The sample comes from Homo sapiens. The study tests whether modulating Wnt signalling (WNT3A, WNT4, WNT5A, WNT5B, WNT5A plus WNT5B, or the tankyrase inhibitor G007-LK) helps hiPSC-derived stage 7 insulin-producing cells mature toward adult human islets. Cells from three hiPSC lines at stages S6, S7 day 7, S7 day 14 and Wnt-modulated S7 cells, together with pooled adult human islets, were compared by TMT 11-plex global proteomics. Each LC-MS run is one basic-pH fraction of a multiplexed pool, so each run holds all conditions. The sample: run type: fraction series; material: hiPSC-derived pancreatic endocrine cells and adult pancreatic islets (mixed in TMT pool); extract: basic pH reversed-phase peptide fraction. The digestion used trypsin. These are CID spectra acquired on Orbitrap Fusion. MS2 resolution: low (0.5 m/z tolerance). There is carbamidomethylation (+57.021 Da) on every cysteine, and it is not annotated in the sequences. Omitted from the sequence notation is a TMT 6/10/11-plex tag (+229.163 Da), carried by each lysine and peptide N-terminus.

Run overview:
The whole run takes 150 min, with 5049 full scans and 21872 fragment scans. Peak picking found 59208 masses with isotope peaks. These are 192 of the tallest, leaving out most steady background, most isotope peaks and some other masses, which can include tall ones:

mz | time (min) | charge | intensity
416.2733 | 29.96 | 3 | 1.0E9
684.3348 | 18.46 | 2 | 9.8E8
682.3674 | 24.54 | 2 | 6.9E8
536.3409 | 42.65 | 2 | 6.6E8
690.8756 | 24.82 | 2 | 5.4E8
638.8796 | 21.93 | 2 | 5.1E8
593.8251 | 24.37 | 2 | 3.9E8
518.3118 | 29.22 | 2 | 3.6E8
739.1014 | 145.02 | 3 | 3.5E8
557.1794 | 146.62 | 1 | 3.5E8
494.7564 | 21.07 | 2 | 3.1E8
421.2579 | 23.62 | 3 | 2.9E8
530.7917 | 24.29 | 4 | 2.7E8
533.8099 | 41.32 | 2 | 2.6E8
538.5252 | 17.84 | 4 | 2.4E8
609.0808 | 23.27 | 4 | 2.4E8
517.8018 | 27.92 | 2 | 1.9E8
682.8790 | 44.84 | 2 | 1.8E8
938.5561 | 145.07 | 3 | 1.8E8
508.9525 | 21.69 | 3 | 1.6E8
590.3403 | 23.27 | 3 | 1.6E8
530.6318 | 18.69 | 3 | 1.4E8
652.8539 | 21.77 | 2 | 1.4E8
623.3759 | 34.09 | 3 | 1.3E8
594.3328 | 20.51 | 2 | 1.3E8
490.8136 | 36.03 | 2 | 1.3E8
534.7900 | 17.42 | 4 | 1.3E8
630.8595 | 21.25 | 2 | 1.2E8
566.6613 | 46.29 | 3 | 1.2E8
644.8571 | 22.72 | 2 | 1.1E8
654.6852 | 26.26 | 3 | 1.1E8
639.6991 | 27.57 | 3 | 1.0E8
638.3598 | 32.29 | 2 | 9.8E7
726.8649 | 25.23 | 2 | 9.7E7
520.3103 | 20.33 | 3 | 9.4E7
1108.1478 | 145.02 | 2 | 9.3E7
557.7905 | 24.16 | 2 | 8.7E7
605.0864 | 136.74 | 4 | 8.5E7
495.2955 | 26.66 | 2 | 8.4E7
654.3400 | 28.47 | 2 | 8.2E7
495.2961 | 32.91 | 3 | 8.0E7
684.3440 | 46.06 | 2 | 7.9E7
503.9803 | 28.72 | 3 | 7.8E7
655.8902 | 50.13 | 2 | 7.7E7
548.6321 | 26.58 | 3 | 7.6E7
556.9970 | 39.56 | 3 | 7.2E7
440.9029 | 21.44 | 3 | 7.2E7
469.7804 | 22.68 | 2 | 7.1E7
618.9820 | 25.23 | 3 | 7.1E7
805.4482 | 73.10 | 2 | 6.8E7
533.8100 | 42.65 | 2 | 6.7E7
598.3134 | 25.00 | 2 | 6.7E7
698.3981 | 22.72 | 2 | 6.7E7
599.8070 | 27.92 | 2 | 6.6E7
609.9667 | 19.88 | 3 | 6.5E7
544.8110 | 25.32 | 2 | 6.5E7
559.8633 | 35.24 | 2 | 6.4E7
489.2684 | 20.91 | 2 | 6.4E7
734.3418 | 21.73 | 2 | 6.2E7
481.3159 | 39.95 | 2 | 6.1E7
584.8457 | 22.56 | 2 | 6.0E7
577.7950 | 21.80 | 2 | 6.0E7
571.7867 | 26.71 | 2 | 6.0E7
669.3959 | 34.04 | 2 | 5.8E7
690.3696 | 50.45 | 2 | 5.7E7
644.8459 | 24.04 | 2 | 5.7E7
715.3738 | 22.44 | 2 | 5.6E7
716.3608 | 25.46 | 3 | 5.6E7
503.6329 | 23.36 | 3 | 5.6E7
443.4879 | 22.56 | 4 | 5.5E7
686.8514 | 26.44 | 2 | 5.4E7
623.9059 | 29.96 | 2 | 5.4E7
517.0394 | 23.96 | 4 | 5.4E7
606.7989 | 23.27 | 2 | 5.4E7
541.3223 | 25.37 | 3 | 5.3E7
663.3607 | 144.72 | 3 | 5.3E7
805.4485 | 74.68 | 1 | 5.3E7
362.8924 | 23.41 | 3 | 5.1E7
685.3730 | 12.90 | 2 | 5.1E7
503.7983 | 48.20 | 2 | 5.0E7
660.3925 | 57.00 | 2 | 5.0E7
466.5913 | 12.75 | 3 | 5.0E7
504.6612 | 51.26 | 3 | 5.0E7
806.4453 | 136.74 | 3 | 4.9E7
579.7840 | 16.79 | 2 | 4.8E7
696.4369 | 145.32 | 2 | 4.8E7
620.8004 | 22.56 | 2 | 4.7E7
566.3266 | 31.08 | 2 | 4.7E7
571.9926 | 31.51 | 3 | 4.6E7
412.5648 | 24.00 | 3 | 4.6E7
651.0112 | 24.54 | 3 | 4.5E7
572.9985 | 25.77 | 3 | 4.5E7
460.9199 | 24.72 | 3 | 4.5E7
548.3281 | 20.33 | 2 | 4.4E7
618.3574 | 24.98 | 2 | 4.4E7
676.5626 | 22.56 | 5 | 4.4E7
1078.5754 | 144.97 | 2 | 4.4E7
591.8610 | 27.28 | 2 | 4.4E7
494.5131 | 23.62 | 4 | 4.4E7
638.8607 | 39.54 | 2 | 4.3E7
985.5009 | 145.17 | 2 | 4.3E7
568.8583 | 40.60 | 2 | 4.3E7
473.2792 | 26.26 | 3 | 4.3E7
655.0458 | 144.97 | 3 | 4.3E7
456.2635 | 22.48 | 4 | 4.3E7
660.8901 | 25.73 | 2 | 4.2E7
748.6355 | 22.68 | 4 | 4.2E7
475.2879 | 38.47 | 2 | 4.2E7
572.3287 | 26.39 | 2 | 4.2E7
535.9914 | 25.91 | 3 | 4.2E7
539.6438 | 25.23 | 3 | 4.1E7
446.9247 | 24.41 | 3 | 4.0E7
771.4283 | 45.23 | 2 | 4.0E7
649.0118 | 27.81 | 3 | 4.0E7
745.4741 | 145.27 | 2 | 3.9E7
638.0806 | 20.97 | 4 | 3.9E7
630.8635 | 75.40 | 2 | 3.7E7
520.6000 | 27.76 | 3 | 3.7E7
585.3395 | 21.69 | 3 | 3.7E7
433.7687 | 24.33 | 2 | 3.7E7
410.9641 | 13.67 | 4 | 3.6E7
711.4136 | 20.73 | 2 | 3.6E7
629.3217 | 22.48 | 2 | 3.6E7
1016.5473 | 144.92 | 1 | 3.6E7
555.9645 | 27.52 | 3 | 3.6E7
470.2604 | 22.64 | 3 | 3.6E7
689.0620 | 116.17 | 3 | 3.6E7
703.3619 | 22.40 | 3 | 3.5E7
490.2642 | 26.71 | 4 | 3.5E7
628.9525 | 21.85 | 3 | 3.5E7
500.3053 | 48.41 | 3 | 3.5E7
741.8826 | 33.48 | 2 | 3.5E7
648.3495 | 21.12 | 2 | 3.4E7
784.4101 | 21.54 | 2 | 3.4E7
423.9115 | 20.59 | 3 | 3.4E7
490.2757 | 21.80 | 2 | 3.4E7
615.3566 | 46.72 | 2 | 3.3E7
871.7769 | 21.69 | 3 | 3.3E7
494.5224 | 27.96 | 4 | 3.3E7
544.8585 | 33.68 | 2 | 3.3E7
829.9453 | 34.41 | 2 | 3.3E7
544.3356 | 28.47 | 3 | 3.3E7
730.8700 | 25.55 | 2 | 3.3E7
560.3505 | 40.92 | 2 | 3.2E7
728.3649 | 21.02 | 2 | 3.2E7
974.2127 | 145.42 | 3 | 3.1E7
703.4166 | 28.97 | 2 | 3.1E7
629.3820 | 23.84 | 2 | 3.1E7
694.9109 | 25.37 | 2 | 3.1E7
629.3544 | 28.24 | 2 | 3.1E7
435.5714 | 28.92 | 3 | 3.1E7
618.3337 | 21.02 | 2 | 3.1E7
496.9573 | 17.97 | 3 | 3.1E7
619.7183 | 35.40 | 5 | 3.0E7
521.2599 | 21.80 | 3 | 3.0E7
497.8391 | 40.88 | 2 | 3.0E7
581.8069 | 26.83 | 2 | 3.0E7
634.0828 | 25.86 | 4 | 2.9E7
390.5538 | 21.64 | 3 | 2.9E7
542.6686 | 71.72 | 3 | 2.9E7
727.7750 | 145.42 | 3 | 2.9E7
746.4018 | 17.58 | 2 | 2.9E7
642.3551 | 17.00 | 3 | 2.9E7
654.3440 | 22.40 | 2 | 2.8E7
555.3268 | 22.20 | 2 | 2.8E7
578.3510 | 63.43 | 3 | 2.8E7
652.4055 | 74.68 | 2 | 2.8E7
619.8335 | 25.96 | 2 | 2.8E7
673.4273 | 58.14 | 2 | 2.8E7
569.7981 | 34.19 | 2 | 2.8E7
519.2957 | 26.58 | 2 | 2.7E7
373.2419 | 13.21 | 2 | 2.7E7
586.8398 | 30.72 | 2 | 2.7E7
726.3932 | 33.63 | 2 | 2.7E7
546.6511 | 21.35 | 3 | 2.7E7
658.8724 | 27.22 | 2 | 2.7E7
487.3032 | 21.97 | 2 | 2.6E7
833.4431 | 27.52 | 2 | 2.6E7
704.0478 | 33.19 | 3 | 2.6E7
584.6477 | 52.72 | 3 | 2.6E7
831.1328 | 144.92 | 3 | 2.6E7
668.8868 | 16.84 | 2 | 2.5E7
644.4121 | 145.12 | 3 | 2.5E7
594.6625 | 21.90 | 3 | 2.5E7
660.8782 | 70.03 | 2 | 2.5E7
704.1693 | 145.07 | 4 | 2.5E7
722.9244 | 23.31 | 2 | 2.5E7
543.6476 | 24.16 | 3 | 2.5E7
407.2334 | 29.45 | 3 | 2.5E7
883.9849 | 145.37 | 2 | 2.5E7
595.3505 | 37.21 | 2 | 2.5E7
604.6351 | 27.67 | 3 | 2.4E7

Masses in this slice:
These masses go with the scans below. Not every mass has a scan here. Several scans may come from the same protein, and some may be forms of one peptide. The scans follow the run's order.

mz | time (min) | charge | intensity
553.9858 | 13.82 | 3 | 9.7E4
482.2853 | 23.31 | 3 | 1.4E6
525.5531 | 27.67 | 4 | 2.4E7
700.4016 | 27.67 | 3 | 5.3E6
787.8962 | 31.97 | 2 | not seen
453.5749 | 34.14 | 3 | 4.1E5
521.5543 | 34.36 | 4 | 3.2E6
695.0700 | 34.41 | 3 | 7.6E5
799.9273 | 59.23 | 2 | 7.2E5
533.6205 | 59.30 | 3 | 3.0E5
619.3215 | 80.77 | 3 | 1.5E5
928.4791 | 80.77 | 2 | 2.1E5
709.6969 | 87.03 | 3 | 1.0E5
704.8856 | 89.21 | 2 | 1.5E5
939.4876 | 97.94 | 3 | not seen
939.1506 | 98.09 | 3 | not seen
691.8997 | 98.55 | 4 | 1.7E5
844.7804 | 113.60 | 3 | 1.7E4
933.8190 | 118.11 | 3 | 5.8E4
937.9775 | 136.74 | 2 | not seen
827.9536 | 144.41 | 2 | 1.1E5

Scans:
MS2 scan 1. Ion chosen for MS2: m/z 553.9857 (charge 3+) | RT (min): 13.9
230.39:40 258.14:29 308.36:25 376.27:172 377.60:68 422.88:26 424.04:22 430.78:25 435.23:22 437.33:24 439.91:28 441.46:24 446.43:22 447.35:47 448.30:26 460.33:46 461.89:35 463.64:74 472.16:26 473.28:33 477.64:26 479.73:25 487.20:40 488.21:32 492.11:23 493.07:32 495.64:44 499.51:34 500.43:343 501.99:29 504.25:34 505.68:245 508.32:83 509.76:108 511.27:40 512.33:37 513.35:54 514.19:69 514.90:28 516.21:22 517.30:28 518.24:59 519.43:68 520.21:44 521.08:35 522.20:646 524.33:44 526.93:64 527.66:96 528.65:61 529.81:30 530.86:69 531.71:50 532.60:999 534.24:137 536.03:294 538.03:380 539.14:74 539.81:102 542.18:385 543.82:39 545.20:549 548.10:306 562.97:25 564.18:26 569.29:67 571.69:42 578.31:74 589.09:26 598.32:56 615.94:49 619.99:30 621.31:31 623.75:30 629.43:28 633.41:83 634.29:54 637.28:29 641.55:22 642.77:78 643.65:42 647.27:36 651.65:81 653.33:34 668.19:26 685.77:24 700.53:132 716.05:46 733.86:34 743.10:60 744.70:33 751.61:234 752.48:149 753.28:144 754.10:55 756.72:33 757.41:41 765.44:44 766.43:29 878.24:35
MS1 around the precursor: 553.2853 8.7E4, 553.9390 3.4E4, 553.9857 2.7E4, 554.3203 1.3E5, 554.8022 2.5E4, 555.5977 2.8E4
Interpreted peaks: 376.27 [y1]; 538.03 [y8++]; 548.10 [precursor-H2O+++]; 633.41 [y3]; 651.65 [y10++]
Proposed sequence: ERAPVSGTQEK (99%)

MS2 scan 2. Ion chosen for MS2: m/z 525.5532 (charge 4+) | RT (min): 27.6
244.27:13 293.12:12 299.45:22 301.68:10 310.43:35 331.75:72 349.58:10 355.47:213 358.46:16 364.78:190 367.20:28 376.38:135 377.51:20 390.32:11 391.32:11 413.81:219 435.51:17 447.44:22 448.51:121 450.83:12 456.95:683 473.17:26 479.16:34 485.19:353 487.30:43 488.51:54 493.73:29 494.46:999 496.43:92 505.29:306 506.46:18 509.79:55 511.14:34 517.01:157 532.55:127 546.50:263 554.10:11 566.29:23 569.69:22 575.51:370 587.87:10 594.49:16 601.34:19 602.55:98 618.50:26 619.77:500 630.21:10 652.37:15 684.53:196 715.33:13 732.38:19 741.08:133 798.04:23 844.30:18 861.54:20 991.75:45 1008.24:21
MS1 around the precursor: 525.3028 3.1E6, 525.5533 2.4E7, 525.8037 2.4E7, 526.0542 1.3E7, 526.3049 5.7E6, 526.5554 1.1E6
Interpreted peaks: 310.43 [y3++]; 364.78 [b6+++]; 376.38 [y1]; 377.51 [y1 iso1]; 413.81 [b7+++]; 448.51 [b4++]; 456.95 [b8+++]; 487.30 [y2-H2O]; 494.46 [b9+++]; 505.29 [y2]; 506.46 [y2 iso1]; 532.55 [b10+++]; 546.50 [b6++]; 575.51 [b11+++]; 602.55 [y3-NH3 or y8++]; 619.77 [b7++ or y3]; 684.53 [b8++]; 741.08 [b9++]; 798.04 [b10++]
Proposed sequence: HGKNPVM(ox)ELNEK (99%)

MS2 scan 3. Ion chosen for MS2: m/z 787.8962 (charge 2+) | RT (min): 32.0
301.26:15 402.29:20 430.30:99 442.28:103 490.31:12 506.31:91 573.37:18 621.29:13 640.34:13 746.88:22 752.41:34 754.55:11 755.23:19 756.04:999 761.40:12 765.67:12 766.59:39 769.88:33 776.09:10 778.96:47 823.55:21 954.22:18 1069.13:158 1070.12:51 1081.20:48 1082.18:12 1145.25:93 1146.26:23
Interpreted peaks: 301.26 [b1]; 402.29 [a2]; 430.30 [b2]; 506.31 [y4]; 621.29 [y5]; 778.96 [precursor-H2O++]
Proposed sequence: AEPPQAMN(deam)ALM(ox)R (98%)

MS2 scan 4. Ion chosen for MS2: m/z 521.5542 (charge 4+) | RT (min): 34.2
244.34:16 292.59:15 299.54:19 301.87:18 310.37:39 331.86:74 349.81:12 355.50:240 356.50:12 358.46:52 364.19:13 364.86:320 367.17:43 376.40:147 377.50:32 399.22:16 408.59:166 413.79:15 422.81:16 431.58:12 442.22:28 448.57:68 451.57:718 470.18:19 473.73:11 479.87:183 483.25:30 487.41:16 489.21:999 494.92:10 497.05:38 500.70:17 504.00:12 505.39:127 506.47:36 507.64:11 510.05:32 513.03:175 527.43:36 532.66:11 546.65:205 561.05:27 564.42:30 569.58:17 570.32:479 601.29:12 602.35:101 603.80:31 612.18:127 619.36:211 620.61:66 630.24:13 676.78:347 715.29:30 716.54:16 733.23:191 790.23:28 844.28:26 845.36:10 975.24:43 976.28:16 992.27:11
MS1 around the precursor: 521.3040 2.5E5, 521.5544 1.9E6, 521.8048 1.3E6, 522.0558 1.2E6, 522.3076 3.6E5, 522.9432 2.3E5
Against scan 2, the neutral mass is about 16.00 Da lighter. The peaks in common include scan 2's b4++, b6+++, y1, y2 and y3++. Shifted by that mass, divided by the ion's charge: scan 2's b7+++ to 408.59, b8++ to 676.78, b8+++ to 451.57, b9++ to 733.23, b9+++ to 489.21.
Interpreted peaks: 310.37 [y3++]; 364.86 [b6+++]; 367.17 [b1]; 376.40 [y1]; 377.50 [y1 iso1]; 408.59 [b7+++]; 448.57 [b4++]; 451.57 [b8+++]; 489.21 [b9+++]; 505.39 [y2]; 506.47 [y2 iso1]; 546.65 [b6++ or y7++]; 570.32 [b11+++]; 602.35 [y3-NH3]; 612.18 [b7++]; 619.36 [y3]; 676.78 [b8++]; 733.23 [b9++]; 790.23 [b10++]
Proposed sequence: HGKNPVMELNEK (99%)

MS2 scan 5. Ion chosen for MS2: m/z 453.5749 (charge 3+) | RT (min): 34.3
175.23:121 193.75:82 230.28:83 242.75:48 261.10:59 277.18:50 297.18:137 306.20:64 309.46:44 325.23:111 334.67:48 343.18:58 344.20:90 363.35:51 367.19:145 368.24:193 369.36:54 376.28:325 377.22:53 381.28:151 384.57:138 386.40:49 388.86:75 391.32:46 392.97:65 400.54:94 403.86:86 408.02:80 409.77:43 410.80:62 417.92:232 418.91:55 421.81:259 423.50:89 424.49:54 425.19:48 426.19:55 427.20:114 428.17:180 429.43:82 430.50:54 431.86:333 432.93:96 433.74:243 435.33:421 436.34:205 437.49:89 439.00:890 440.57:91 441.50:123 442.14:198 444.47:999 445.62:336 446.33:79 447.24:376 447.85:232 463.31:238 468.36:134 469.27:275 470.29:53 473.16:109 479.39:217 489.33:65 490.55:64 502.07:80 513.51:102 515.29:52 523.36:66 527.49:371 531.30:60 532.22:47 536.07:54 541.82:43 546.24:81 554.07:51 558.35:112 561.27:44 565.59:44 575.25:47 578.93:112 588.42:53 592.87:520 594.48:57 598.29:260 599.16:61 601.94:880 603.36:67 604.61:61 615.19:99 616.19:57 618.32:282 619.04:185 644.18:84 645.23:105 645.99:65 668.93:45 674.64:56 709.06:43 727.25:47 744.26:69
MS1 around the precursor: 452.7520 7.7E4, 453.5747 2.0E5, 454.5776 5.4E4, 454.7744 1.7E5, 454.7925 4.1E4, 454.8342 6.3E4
Interpreted peaks: 175.23 [y1]; 193.75 [b1++]; 306.20 [y2]; 381.28 [b4++]; 386.40 [b1]; 447.85 [precursor-H2O+++]; 468.36 [b2-NH3]; 469.27 [y3]; 470.29 [y3 iso1]; 527.49 [b6++]; 592.87 [b7++]; 598.29 [y4]; 599.16 [y4 iso1]; 727.25 [y5]
Proposed sequence: RVFEEYMR (99%)

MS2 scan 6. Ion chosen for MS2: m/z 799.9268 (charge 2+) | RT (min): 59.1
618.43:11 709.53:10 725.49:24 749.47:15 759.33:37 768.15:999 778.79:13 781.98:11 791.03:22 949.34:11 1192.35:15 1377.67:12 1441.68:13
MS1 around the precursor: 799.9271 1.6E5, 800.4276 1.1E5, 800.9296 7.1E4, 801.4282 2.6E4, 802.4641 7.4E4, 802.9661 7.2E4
Interpreted peaks: 618.43 [y3]; 791.03 [precursor-H2O++]
Proposed sequence: LCM(ox)SLMQNK (90%)

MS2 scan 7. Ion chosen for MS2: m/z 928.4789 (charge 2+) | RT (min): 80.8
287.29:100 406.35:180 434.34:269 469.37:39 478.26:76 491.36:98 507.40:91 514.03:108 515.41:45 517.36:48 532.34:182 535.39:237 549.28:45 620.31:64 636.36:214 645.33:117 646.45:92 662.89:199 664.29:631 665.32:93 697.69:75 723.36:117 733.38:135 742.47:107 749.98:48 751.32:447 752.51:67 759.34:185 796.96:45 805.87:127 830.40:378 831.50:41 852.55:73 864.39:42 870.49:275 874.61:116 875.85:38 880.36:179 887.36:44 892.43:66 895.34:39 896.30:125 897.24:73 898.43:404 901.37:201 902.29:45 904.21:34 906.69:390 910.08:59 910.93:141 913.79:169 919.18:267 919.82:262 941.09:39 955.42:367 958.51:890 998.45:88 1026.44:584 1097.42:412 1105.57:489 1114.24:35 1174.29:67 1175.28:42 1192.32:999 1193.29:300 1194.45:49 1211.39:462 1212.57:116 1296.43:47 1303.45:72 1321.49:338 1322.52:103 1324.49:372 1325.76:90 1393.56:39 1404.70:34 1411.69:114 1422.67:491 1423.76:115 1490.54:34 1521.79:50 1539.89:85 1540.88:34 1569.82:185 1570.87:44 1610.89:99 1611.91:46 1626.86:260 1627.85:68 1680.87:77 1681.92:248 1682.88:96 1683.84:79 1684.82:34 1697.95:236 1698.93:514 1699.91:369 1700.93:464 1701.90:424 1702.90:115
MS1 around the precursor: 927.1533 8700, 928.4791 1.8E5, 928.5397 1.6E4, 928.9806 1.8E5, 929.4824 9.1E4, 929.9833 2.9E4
Interpreted peaks: 287.29 [b1]; 406.35 [a2]; 434.34 [b2]; 507.40 [a3]; 517.36 [b3-H2O]; 532.34 [y5]; 535.39 [b3]; 636.36 [a4]; 645.33 [y6]; 664.29 [b4]; 665.32 [b4 iso1]; 723.36 [a5]; 733.38 [b5-H2O]; 742.47 [y7-NH3]; 751.32 [b5]; 752.51 [b5 iso1]; 759.34 [y7]; 830.40 [y8]; 831.50 [y8 iso1]; 870.49 [a6]; 880.36 [b6-H2O]; 898.43 [b6]; 901.37 [y9]; 902.29 [y9 iso1]; 955.42 [b7]; 958.51 [y10]; 998.45 [a8]; 1026.44 [b8]; 1097.42 [b9]; 1105.57 [y11]; 1192.32 [y12]; 1193.29 [y12 iso1]; 1211.39 [b10]; 1212.57 [b10 iso1]; 1303.45 [y13-H2O]; 1321.49 [y13]; 1322.52 [y13 iso1]; 1324.49 [b11]; 1393.56 [b12-H2O]; 1404.70 [y14-H2O]; 1411.69 [b12]; 1422.67 [y14]; 1423.76 [y14 iso1]; 1521.79 [b13-H2O]; 1539.89 [b13]; 1540.88 [b13 iso1]; 1569.82 [y15]; 1570.87 [y15 iso1]; 1610.89 [b14]; 1611.91 [b14 iso1]; 1681.92 [b15]; 1682.88 [b15 iso1]
Proposed sequence: GFTESFGAANISQAAR (99%)

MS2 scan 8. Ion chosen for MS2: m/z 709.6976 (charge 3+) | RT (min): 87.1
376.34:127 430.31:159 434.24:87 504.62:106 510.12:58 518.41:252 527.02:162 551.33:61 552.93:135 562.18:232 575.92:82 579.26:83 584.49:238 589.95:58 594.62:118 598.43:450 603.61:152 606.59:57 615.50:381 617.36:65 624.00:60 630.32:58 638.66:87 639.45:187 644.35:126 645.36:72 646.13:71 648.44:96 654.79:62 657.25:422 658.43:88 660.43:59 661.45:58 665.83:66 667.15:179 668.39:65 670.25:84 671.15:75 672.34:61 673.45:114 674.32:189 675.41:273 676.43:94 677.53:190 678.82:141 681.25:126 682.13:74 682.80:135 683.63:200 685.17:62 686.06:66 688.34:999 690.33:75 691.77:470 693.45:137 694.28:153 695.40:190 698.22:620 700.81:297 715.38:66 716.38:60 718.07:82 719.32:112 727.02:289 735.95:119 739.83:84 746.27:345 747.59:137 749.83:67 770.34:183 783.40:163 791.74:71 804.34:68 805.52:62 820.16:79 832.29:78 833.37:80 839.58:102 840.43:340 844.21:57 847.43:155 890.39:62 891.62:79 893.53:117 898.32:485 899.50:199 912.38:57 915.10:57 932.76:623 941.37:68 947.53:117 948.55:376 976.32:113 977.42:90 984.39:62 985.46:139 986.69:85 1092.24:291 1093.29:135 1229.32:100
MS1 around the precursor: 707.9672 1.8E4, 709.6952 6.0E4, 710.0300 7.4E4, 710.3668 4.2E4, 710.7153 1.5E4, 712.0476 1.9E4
Interpreted peaks: 434.24 [y3]; 518.41 [b7++]; 562.18 [y4]; 598.43 [b8++]; 615.50 [y9++]; 657.25 [b4]; 658.43 [b4 iso1]; 675.41 [y5]; 676.43 [y5 iso1]; 691.77 [b9++]; 727.02 [b10++]; 735.95 [y11++]; 746.27 [y6]; 770.34 [b5]; 783.40 [b11++]; 847.43 [b12++]; 898.32 [b6]; 899.50 [b6 iso1]; 1092.24 [y8]; 1093.29 [y8 iso1]; 1229.32 [y9]
Proposed sequence: VQAELQHCWALQMQR (99%)

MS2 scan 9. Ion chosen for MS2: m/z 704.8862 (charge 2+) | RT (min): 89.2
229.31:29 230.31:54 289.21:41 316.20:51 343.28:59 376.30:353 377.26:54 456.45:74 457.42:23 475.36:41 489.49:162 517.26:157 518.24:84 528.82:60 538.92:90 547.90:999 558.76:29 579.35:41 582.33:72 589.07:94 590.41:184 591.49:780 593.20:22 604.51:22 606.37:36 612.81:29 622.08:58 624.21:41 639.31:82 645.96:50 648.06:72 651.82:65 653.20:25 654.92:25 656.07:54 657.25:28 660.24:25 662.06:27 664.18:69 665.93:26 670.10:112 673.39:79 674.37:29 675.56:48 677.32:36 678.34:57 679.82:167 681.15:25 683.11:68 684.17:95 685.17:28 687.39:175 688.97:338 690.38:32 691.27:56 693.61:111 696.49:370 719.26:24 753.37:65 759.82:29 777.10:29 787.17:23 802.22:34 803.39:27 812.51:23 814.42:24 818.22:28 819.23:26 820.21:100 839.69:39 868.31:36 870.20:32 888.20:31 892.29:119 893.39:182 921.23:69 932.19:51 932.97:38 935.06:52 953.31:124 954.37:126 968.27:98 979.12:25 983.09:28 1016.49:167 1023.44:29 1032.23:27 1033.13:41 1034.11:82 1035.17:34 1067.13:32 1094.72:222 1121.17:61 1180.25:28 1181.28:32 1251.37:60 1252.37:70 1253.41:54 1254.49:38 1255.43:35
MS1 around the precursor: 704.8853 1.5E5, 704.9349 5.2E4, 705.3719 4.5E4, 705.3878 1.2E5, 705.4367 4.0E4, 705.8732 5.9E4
Interpreted peaks: 289.21 [y3]; 517.26 [y5]; 591.49 [b3]; 678.34 [b4]; 892.29 [b6]
Proposed sequence: FTLSVDVEGGR (85%)

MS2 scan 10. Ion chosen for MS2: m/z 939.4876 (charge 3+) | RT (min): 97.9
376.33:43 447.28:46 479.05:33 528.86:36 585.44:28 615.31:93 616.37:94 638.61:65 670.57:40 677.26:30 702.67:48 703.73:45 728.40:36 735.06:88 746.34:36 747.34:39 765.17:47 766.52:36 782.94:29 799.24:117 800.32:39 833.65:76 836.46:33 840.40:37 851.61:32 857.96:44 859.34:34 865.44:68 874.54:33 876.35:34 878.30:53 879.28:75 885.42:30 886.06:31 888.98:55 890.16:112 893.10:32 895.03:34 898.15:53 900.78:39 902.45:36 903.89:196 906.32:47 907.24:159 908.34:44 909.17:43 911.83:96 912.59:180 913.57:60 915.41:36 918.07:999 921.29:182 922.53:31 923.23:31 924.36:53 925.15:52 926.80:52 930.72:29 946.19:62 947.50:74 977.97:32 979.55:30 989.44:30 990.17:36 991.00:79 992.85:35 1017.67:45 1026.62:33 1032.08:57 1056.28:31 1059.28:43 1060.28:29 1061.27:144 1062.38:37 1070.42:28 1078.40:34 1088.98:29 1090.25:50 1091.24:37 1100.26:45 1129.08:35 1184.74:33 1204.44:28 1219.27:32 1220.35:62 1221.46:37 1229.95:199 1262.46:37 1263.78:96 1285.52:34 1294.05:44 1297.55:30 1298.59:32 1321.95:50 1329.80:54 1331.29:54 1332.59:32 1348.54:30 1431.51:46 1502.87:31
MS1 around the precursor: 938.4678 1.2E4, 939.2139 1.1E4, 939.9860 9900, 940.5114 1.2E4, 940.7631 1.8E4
Interpreted peaks: 735.06 [b8++]; 746.34 [y6]; 799.24 [b9++]
Proposed sequence: KLSNM(ox)YQEQCISLEEELAR picked at isotope +1 (60%)

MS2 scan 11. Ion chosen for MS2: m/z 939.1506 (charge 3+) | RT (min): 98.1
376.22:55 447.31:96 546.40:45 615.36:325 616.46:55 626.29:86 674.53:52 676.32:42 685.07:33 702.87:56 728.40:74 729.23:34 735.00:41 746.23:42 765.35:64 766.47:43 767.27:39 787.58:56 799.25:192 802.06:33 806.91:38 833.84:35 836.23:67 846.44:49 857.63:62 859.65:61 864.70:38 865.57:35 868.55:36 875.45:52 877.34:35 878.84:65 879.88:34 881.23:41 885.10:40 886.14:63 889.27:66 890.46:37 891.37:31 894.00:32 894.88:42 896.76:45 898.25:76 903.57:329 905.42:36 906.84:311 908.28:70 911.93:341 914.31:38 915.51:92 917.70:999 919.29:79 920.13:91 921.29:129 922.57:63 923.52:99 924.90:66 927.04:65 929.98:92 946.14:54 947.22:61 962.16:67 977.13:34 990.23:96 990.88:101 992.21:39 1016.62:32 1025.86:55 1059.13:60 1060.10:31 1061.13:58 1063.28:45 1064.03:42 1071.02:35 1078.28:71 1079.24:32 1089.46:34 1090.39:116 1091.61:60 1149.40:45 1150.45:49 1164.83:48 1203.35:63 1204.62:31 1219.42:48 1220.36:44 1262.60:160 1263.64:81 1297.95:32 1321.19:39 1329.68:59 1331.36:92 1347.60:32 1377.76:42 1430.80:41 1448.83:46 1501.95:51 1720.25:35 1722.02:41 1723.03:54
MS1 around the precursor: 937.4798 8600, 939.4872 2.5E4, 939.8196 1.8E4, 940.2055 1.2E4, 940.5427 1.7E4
Interpreted peaks: 674.53 [y11++]; 728.40 [y6-H2O]; 729.23 [y6-H2O iso1]; 746.23 [y6]; 787.58 [b3]; 799.25 [b9++]; 1321.19 [b18++]; 1347.60 [y11]
Proposed sequence: KLSNM(ox)YQEQCISLEEELAR (90%)

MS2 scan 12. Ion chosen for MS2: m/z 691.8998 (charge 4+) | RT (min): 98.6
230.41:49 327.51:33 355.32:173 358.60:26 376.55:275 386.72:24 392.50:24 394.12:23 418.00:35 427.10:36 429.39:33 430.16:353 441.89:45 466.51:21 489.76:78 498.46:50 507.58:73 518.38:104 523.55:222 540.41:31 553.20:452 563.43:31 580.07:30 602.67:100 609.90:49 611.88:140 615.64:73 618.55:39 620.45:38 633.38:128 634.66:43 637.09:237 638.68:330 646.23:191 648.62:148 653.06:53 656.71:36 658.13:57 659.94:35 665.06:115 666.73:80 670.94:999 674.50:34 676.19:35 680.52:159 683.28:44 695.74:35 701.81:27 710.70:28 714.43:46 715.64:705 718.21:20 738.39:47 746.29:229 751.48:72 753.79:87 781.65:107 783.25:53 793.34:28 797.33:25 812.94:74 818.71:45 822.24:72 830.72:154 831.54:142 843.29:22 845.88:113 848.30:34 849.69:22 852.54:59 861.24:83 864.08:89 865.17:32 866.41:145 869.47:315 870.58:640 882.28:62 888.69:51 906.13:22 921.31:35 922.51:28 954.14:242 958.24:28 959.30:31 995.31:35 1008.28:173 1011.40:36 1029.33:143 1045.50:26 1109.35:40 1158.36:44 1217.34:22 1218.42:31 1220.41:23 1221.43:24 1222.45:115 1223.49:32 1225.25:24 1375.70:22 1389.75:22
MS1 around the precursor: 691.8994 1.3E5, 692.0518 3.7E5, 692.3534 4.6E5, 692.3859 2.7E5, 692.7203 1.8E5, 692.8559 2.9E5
Interpreted peaks: 430.16 [b4++]; 553.20 [b6++]; 602.67 [b7++]; 637.09 [b8-H2O++]; 646.23 [b8++]; 648.62 [b12+++]; 715.64 [a3]; 753.79 [b15+++]; 781.65 [y10++]; 888.69 [y12++]; 954.14 [y13++]; 1375.70 [y8]; 1389.75 [b9]
Proposed sequence: VKGDMDVSVPKVEGEMK (99%)

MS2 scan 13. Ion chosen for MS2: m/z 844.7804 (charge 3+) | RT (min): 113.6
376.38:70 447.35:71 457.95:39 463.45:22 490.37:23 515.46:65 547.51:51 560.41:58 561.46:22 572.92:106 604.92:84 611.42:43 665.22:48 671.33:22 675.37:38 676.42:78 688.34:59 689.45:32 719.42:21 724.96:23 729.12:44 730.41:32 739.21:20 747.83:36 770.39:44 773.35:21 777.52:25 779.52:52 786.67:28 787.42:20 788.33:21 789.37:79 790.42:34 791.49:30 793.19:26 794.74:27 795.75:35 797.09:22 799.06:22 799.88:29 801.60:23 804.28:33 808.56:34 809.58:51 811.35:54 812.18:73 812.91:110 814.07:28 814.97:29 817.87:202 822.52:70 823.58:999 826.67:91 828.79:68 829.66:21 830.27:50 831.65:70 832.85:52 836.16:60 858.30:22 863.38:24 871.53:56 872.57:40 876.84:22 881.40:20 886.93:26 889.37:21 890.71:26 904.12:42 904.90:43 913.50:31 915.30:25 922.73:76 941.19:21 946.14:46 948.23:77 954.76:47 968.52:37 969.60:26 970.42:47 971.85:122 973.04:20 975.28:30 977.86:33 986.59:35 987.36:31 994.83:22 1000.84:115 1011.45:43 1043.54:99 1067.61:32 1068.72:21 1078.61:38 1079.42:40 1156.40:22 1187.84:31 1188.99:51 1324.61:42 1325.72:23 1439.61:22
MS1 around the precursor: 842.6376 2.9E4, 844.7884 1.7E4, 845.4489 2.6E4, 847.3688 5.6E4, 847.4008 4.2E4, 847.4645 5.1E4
Interpreted peaks: 376.38 [y1]; 447.35 [y2]; 560.41 [y3]; 561.46 [y3 iso1]; 604.92 [b6++]; 826.67 [y12-H2O++]; 1043.54 [b13++]
Proposed sequence: M(ox)EKDDDFTTWTQLAK (99%)

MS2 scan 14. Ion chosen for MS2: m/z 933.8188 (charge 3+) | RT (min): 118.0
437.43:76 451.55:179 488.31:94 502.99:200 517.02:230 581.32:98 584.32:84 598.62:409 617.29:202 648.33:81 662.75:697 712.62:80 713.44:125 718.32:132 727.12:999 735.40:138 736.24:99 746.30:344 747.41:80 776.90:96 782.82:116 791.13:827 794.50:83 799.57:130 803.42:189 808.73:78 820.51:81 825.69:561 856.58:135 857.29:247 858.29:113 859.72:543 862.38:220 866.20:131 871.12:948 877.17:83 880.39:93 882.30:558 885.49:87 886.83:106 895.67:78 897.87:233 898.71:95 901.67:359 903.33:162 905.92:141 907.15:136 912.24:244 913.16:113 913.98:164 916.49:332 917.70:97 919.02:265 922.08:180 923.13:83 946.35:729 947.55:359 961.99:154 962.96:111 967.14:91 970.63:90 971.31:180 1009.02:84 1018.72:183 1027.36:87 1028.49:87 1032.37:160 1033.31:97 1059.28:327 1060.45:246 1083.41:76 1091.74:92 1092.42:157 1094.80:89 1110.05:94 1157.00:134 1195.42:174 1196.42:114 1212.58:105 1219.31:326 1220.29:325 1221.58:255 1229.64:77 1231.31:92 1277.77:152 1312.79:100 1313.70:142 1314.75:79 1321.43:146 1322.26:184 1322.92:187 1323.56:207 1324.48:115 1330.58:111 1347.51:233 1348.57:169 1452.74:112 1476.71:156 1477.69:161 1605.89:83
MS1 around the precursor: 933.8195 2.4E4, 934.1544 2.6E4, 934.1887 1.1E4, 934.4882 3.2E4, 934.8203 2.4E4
Against scan 11, this peptide measures about 16.00 Da lighter. The peaks in common include that scan's y6 and y11. Moved by the same mass, divided by the ion's charge: that scan's b9++ to 791.13.
Interpreted peaks: 488.31 [y4]; 598.62 [b6++]; 617.29 [y5]; 662.75 [b7++]; 727.12 [b8++]; 746.30 [y6]; 747.41 [y6 iso1]; 791.13 [b9++]; 871.12 [b10++]; 901.67 [b4]; 946.35 [y8]; 947.55 [y8 iso1]; 1027.36 [b13++]; 1032.37 [b5]; 1033.31 [b5 iso1]; 1059.28 [y9]; 1060.45 [y9 iso1]; 1195.42 [b6]; 1196.42 [b6 iso1]; 1219.31 [y10]; 1277.77 [b17++]; 1323.56 [b7]; 1324.48 [b7 iso1]; 1347.51 [y11]; 1348.57 [y11 iso1]; 1452.74 [b8]; 1476.71 [y12]; 1477.69 [y12 iso1]
Proposed sequence: KLSNMYQEQCISLEEELAR (99%)

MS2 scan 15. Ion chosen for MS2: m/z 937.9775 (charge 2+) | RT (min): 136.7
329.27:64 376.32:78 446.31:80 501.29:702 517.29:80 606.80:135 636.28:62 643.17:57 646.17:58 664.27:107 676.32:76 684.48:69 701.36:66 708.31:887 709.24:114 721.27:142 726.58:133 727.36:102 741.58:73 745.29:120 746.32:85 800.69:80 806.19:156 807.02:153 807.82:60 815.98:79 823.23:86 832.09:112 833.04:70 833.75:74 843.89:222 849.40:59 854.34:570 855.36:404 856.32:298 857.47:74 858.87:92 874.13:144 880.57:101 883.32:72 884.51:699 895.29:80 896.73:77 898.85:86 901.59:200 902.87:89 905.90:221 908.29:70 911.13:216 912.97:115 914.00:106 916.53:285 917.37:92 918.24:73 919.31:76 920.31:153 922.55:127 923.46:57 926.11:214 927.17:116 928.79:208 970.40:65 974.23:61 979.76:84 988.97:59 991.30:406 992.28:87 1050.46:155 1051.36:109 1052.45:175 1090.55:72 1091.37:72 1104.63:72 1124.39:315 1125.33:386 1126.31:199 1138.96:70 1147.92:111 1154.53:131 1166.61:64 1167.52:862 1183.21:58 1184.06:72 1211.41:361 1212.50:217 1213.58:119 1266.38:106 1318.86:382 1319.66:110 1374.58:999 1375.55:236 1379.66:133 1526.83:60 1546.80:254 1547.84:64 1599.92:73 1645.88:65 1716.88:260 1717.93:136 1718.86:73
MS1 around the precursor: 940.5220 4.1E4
Interpreted peaks: 329.27 [b1]; 501.29 [b3]; 636.28 [a4]; 646.17 [b4-H2O]; 664.27 [b4]; 708.31 [y6]; 709.24 [y6 iso1]; 721.27 [b5]; 745.29 [y13++]; 823.23 [y7]; 884.51 [b6]; 928.79 [precursor-H2O++]; 991.30 [y9]; 992.28 [y9 iso1]; 1052.45 [b8]; 1154.53 [y10]; 1167.52 [b9]; 1211.41 [y11]; 1212.50 [y11 iso1]; 1266.38 [b10]; 1374.58 [y12]; 1375.55 [y12 iso1]; 1379.66 [b11]; 1526.83 [b12]; 1546.80 [y14]; 1547.84 [y14 iso1]
Proposed sequence: VGDYGYPADVLFSSR (99%)

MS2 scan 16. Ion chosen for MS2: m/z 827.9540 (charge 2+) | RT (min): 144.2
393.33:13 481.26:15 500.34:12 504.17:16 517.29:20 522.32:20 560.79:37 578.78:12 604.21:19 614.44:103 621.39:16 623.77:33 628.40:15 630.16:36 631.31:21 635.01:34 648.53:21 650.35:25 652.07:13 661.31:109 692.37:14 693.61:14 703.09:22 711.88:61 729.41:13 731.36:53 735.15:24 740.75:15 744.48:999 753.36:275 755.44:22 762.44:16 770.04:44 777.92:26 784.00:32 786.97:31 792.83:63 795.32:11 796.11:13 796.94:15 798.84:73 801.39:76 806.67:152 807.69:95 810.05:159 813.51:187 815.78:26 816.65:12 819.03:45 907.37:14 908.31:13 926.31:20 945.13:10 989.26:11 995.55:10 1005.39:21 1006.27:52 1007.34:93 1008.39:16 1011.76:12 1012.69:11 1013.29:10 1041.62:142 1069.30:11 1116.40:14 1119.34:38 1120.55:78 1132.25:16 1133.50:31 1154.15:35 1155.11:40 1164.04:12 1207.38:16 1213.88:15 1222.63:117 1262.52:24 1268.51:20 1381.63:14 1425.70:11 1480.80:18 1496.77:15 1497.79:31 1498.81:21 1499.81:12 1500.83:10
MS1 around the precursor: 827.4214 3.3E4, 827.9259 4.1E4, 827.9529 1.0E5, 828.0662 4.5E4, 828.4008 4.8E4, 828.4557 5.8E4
Interpreted peaks: 522.32 [b2]; 614.44 [y5]; 650.35 [b3]; 813.51 [b4]; 819.03 [precursor-H2O++]; 1041.62 [b6]; 1133.50 [y9]
Proposed sequence: YEQYLDNLLVR (99%)

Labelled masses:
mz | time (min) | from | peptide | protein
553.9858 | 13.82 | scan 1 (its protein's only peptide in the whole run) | ERAPVSGTQEK | RAF1 (rests on one peptide)
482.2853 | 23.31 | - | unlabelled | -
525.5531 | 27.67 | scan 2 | HGKNPVM(ox)ELNEK | ILF3
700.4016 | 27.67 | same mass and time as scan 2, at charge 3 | HGKNPVM(ox)ELNEK | ILF3
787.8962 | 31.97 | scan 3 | AEPPQAMN(deam)ALM(ox)R | ILF3
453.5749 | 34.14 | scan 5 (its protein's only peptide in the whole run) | RVFEEYMR | SELENOT (rests on one peptide)
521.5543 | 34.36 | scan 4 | HGKNPVMELNEK | ILF3
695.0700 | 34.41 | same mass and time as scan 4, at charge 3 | HGKNPVMELNEK | ILF3
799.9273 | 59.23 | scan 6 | LCM(ox)SLMQNK | PSMD1
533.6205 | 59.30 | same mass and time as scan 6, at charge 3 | LCM(ox)SLMQNK | PSMD1
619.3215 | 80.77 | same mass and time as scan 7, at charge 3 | GFTESFGAANISQAAR | GTF3C1
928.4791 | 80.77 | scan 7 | GFTESFGAANISQAAR | GTF3C1
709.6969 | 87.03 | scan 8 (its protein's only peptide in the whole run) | VQAELQHCWALQMQR | TUBGCP4 (rests on one peptide)
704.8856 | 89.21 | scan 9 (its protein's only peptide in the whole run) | FTLSVDVEGGR | INPPL1 (rests on one peptide)
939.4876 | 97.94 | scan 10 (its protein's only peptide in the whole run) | KLSNM(ox)YQEQCISLEEELAR picked at isotope +1 (uncertain) | CCDC77, if the peptide is right (rests on one peptide)
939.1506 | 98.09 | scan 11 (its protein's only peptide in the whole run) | KLSNM(ox)YQEQCISLEEELAR | CCDC77 (rests on one peptide)
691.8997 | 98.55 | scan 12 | VKGDMDVSVPKVEGEMK | AHNAK
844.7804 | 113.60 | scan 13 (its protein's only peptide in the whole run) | M(ox)EKDDDFTTWTQLAK | POMGNT1 (rests on one peptide)
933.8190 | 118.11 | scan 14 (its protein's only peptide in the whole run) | KLSNMYQEQCISLEEELAR | CCDC77 (rests on one peptide)
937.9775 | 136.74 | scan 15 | VGDYGYPADVLFSSR | FMO5
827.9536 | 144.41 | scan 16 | YEQYLDNLLVR | PIK3CA

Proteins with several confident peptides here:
- Scans 2, 3 and 4: 2 peptides of Interleukin enhancer-binding factor 3 (ILF3, Q12906). These scans cover residues 397-408 and 524-535 of its 894 residues.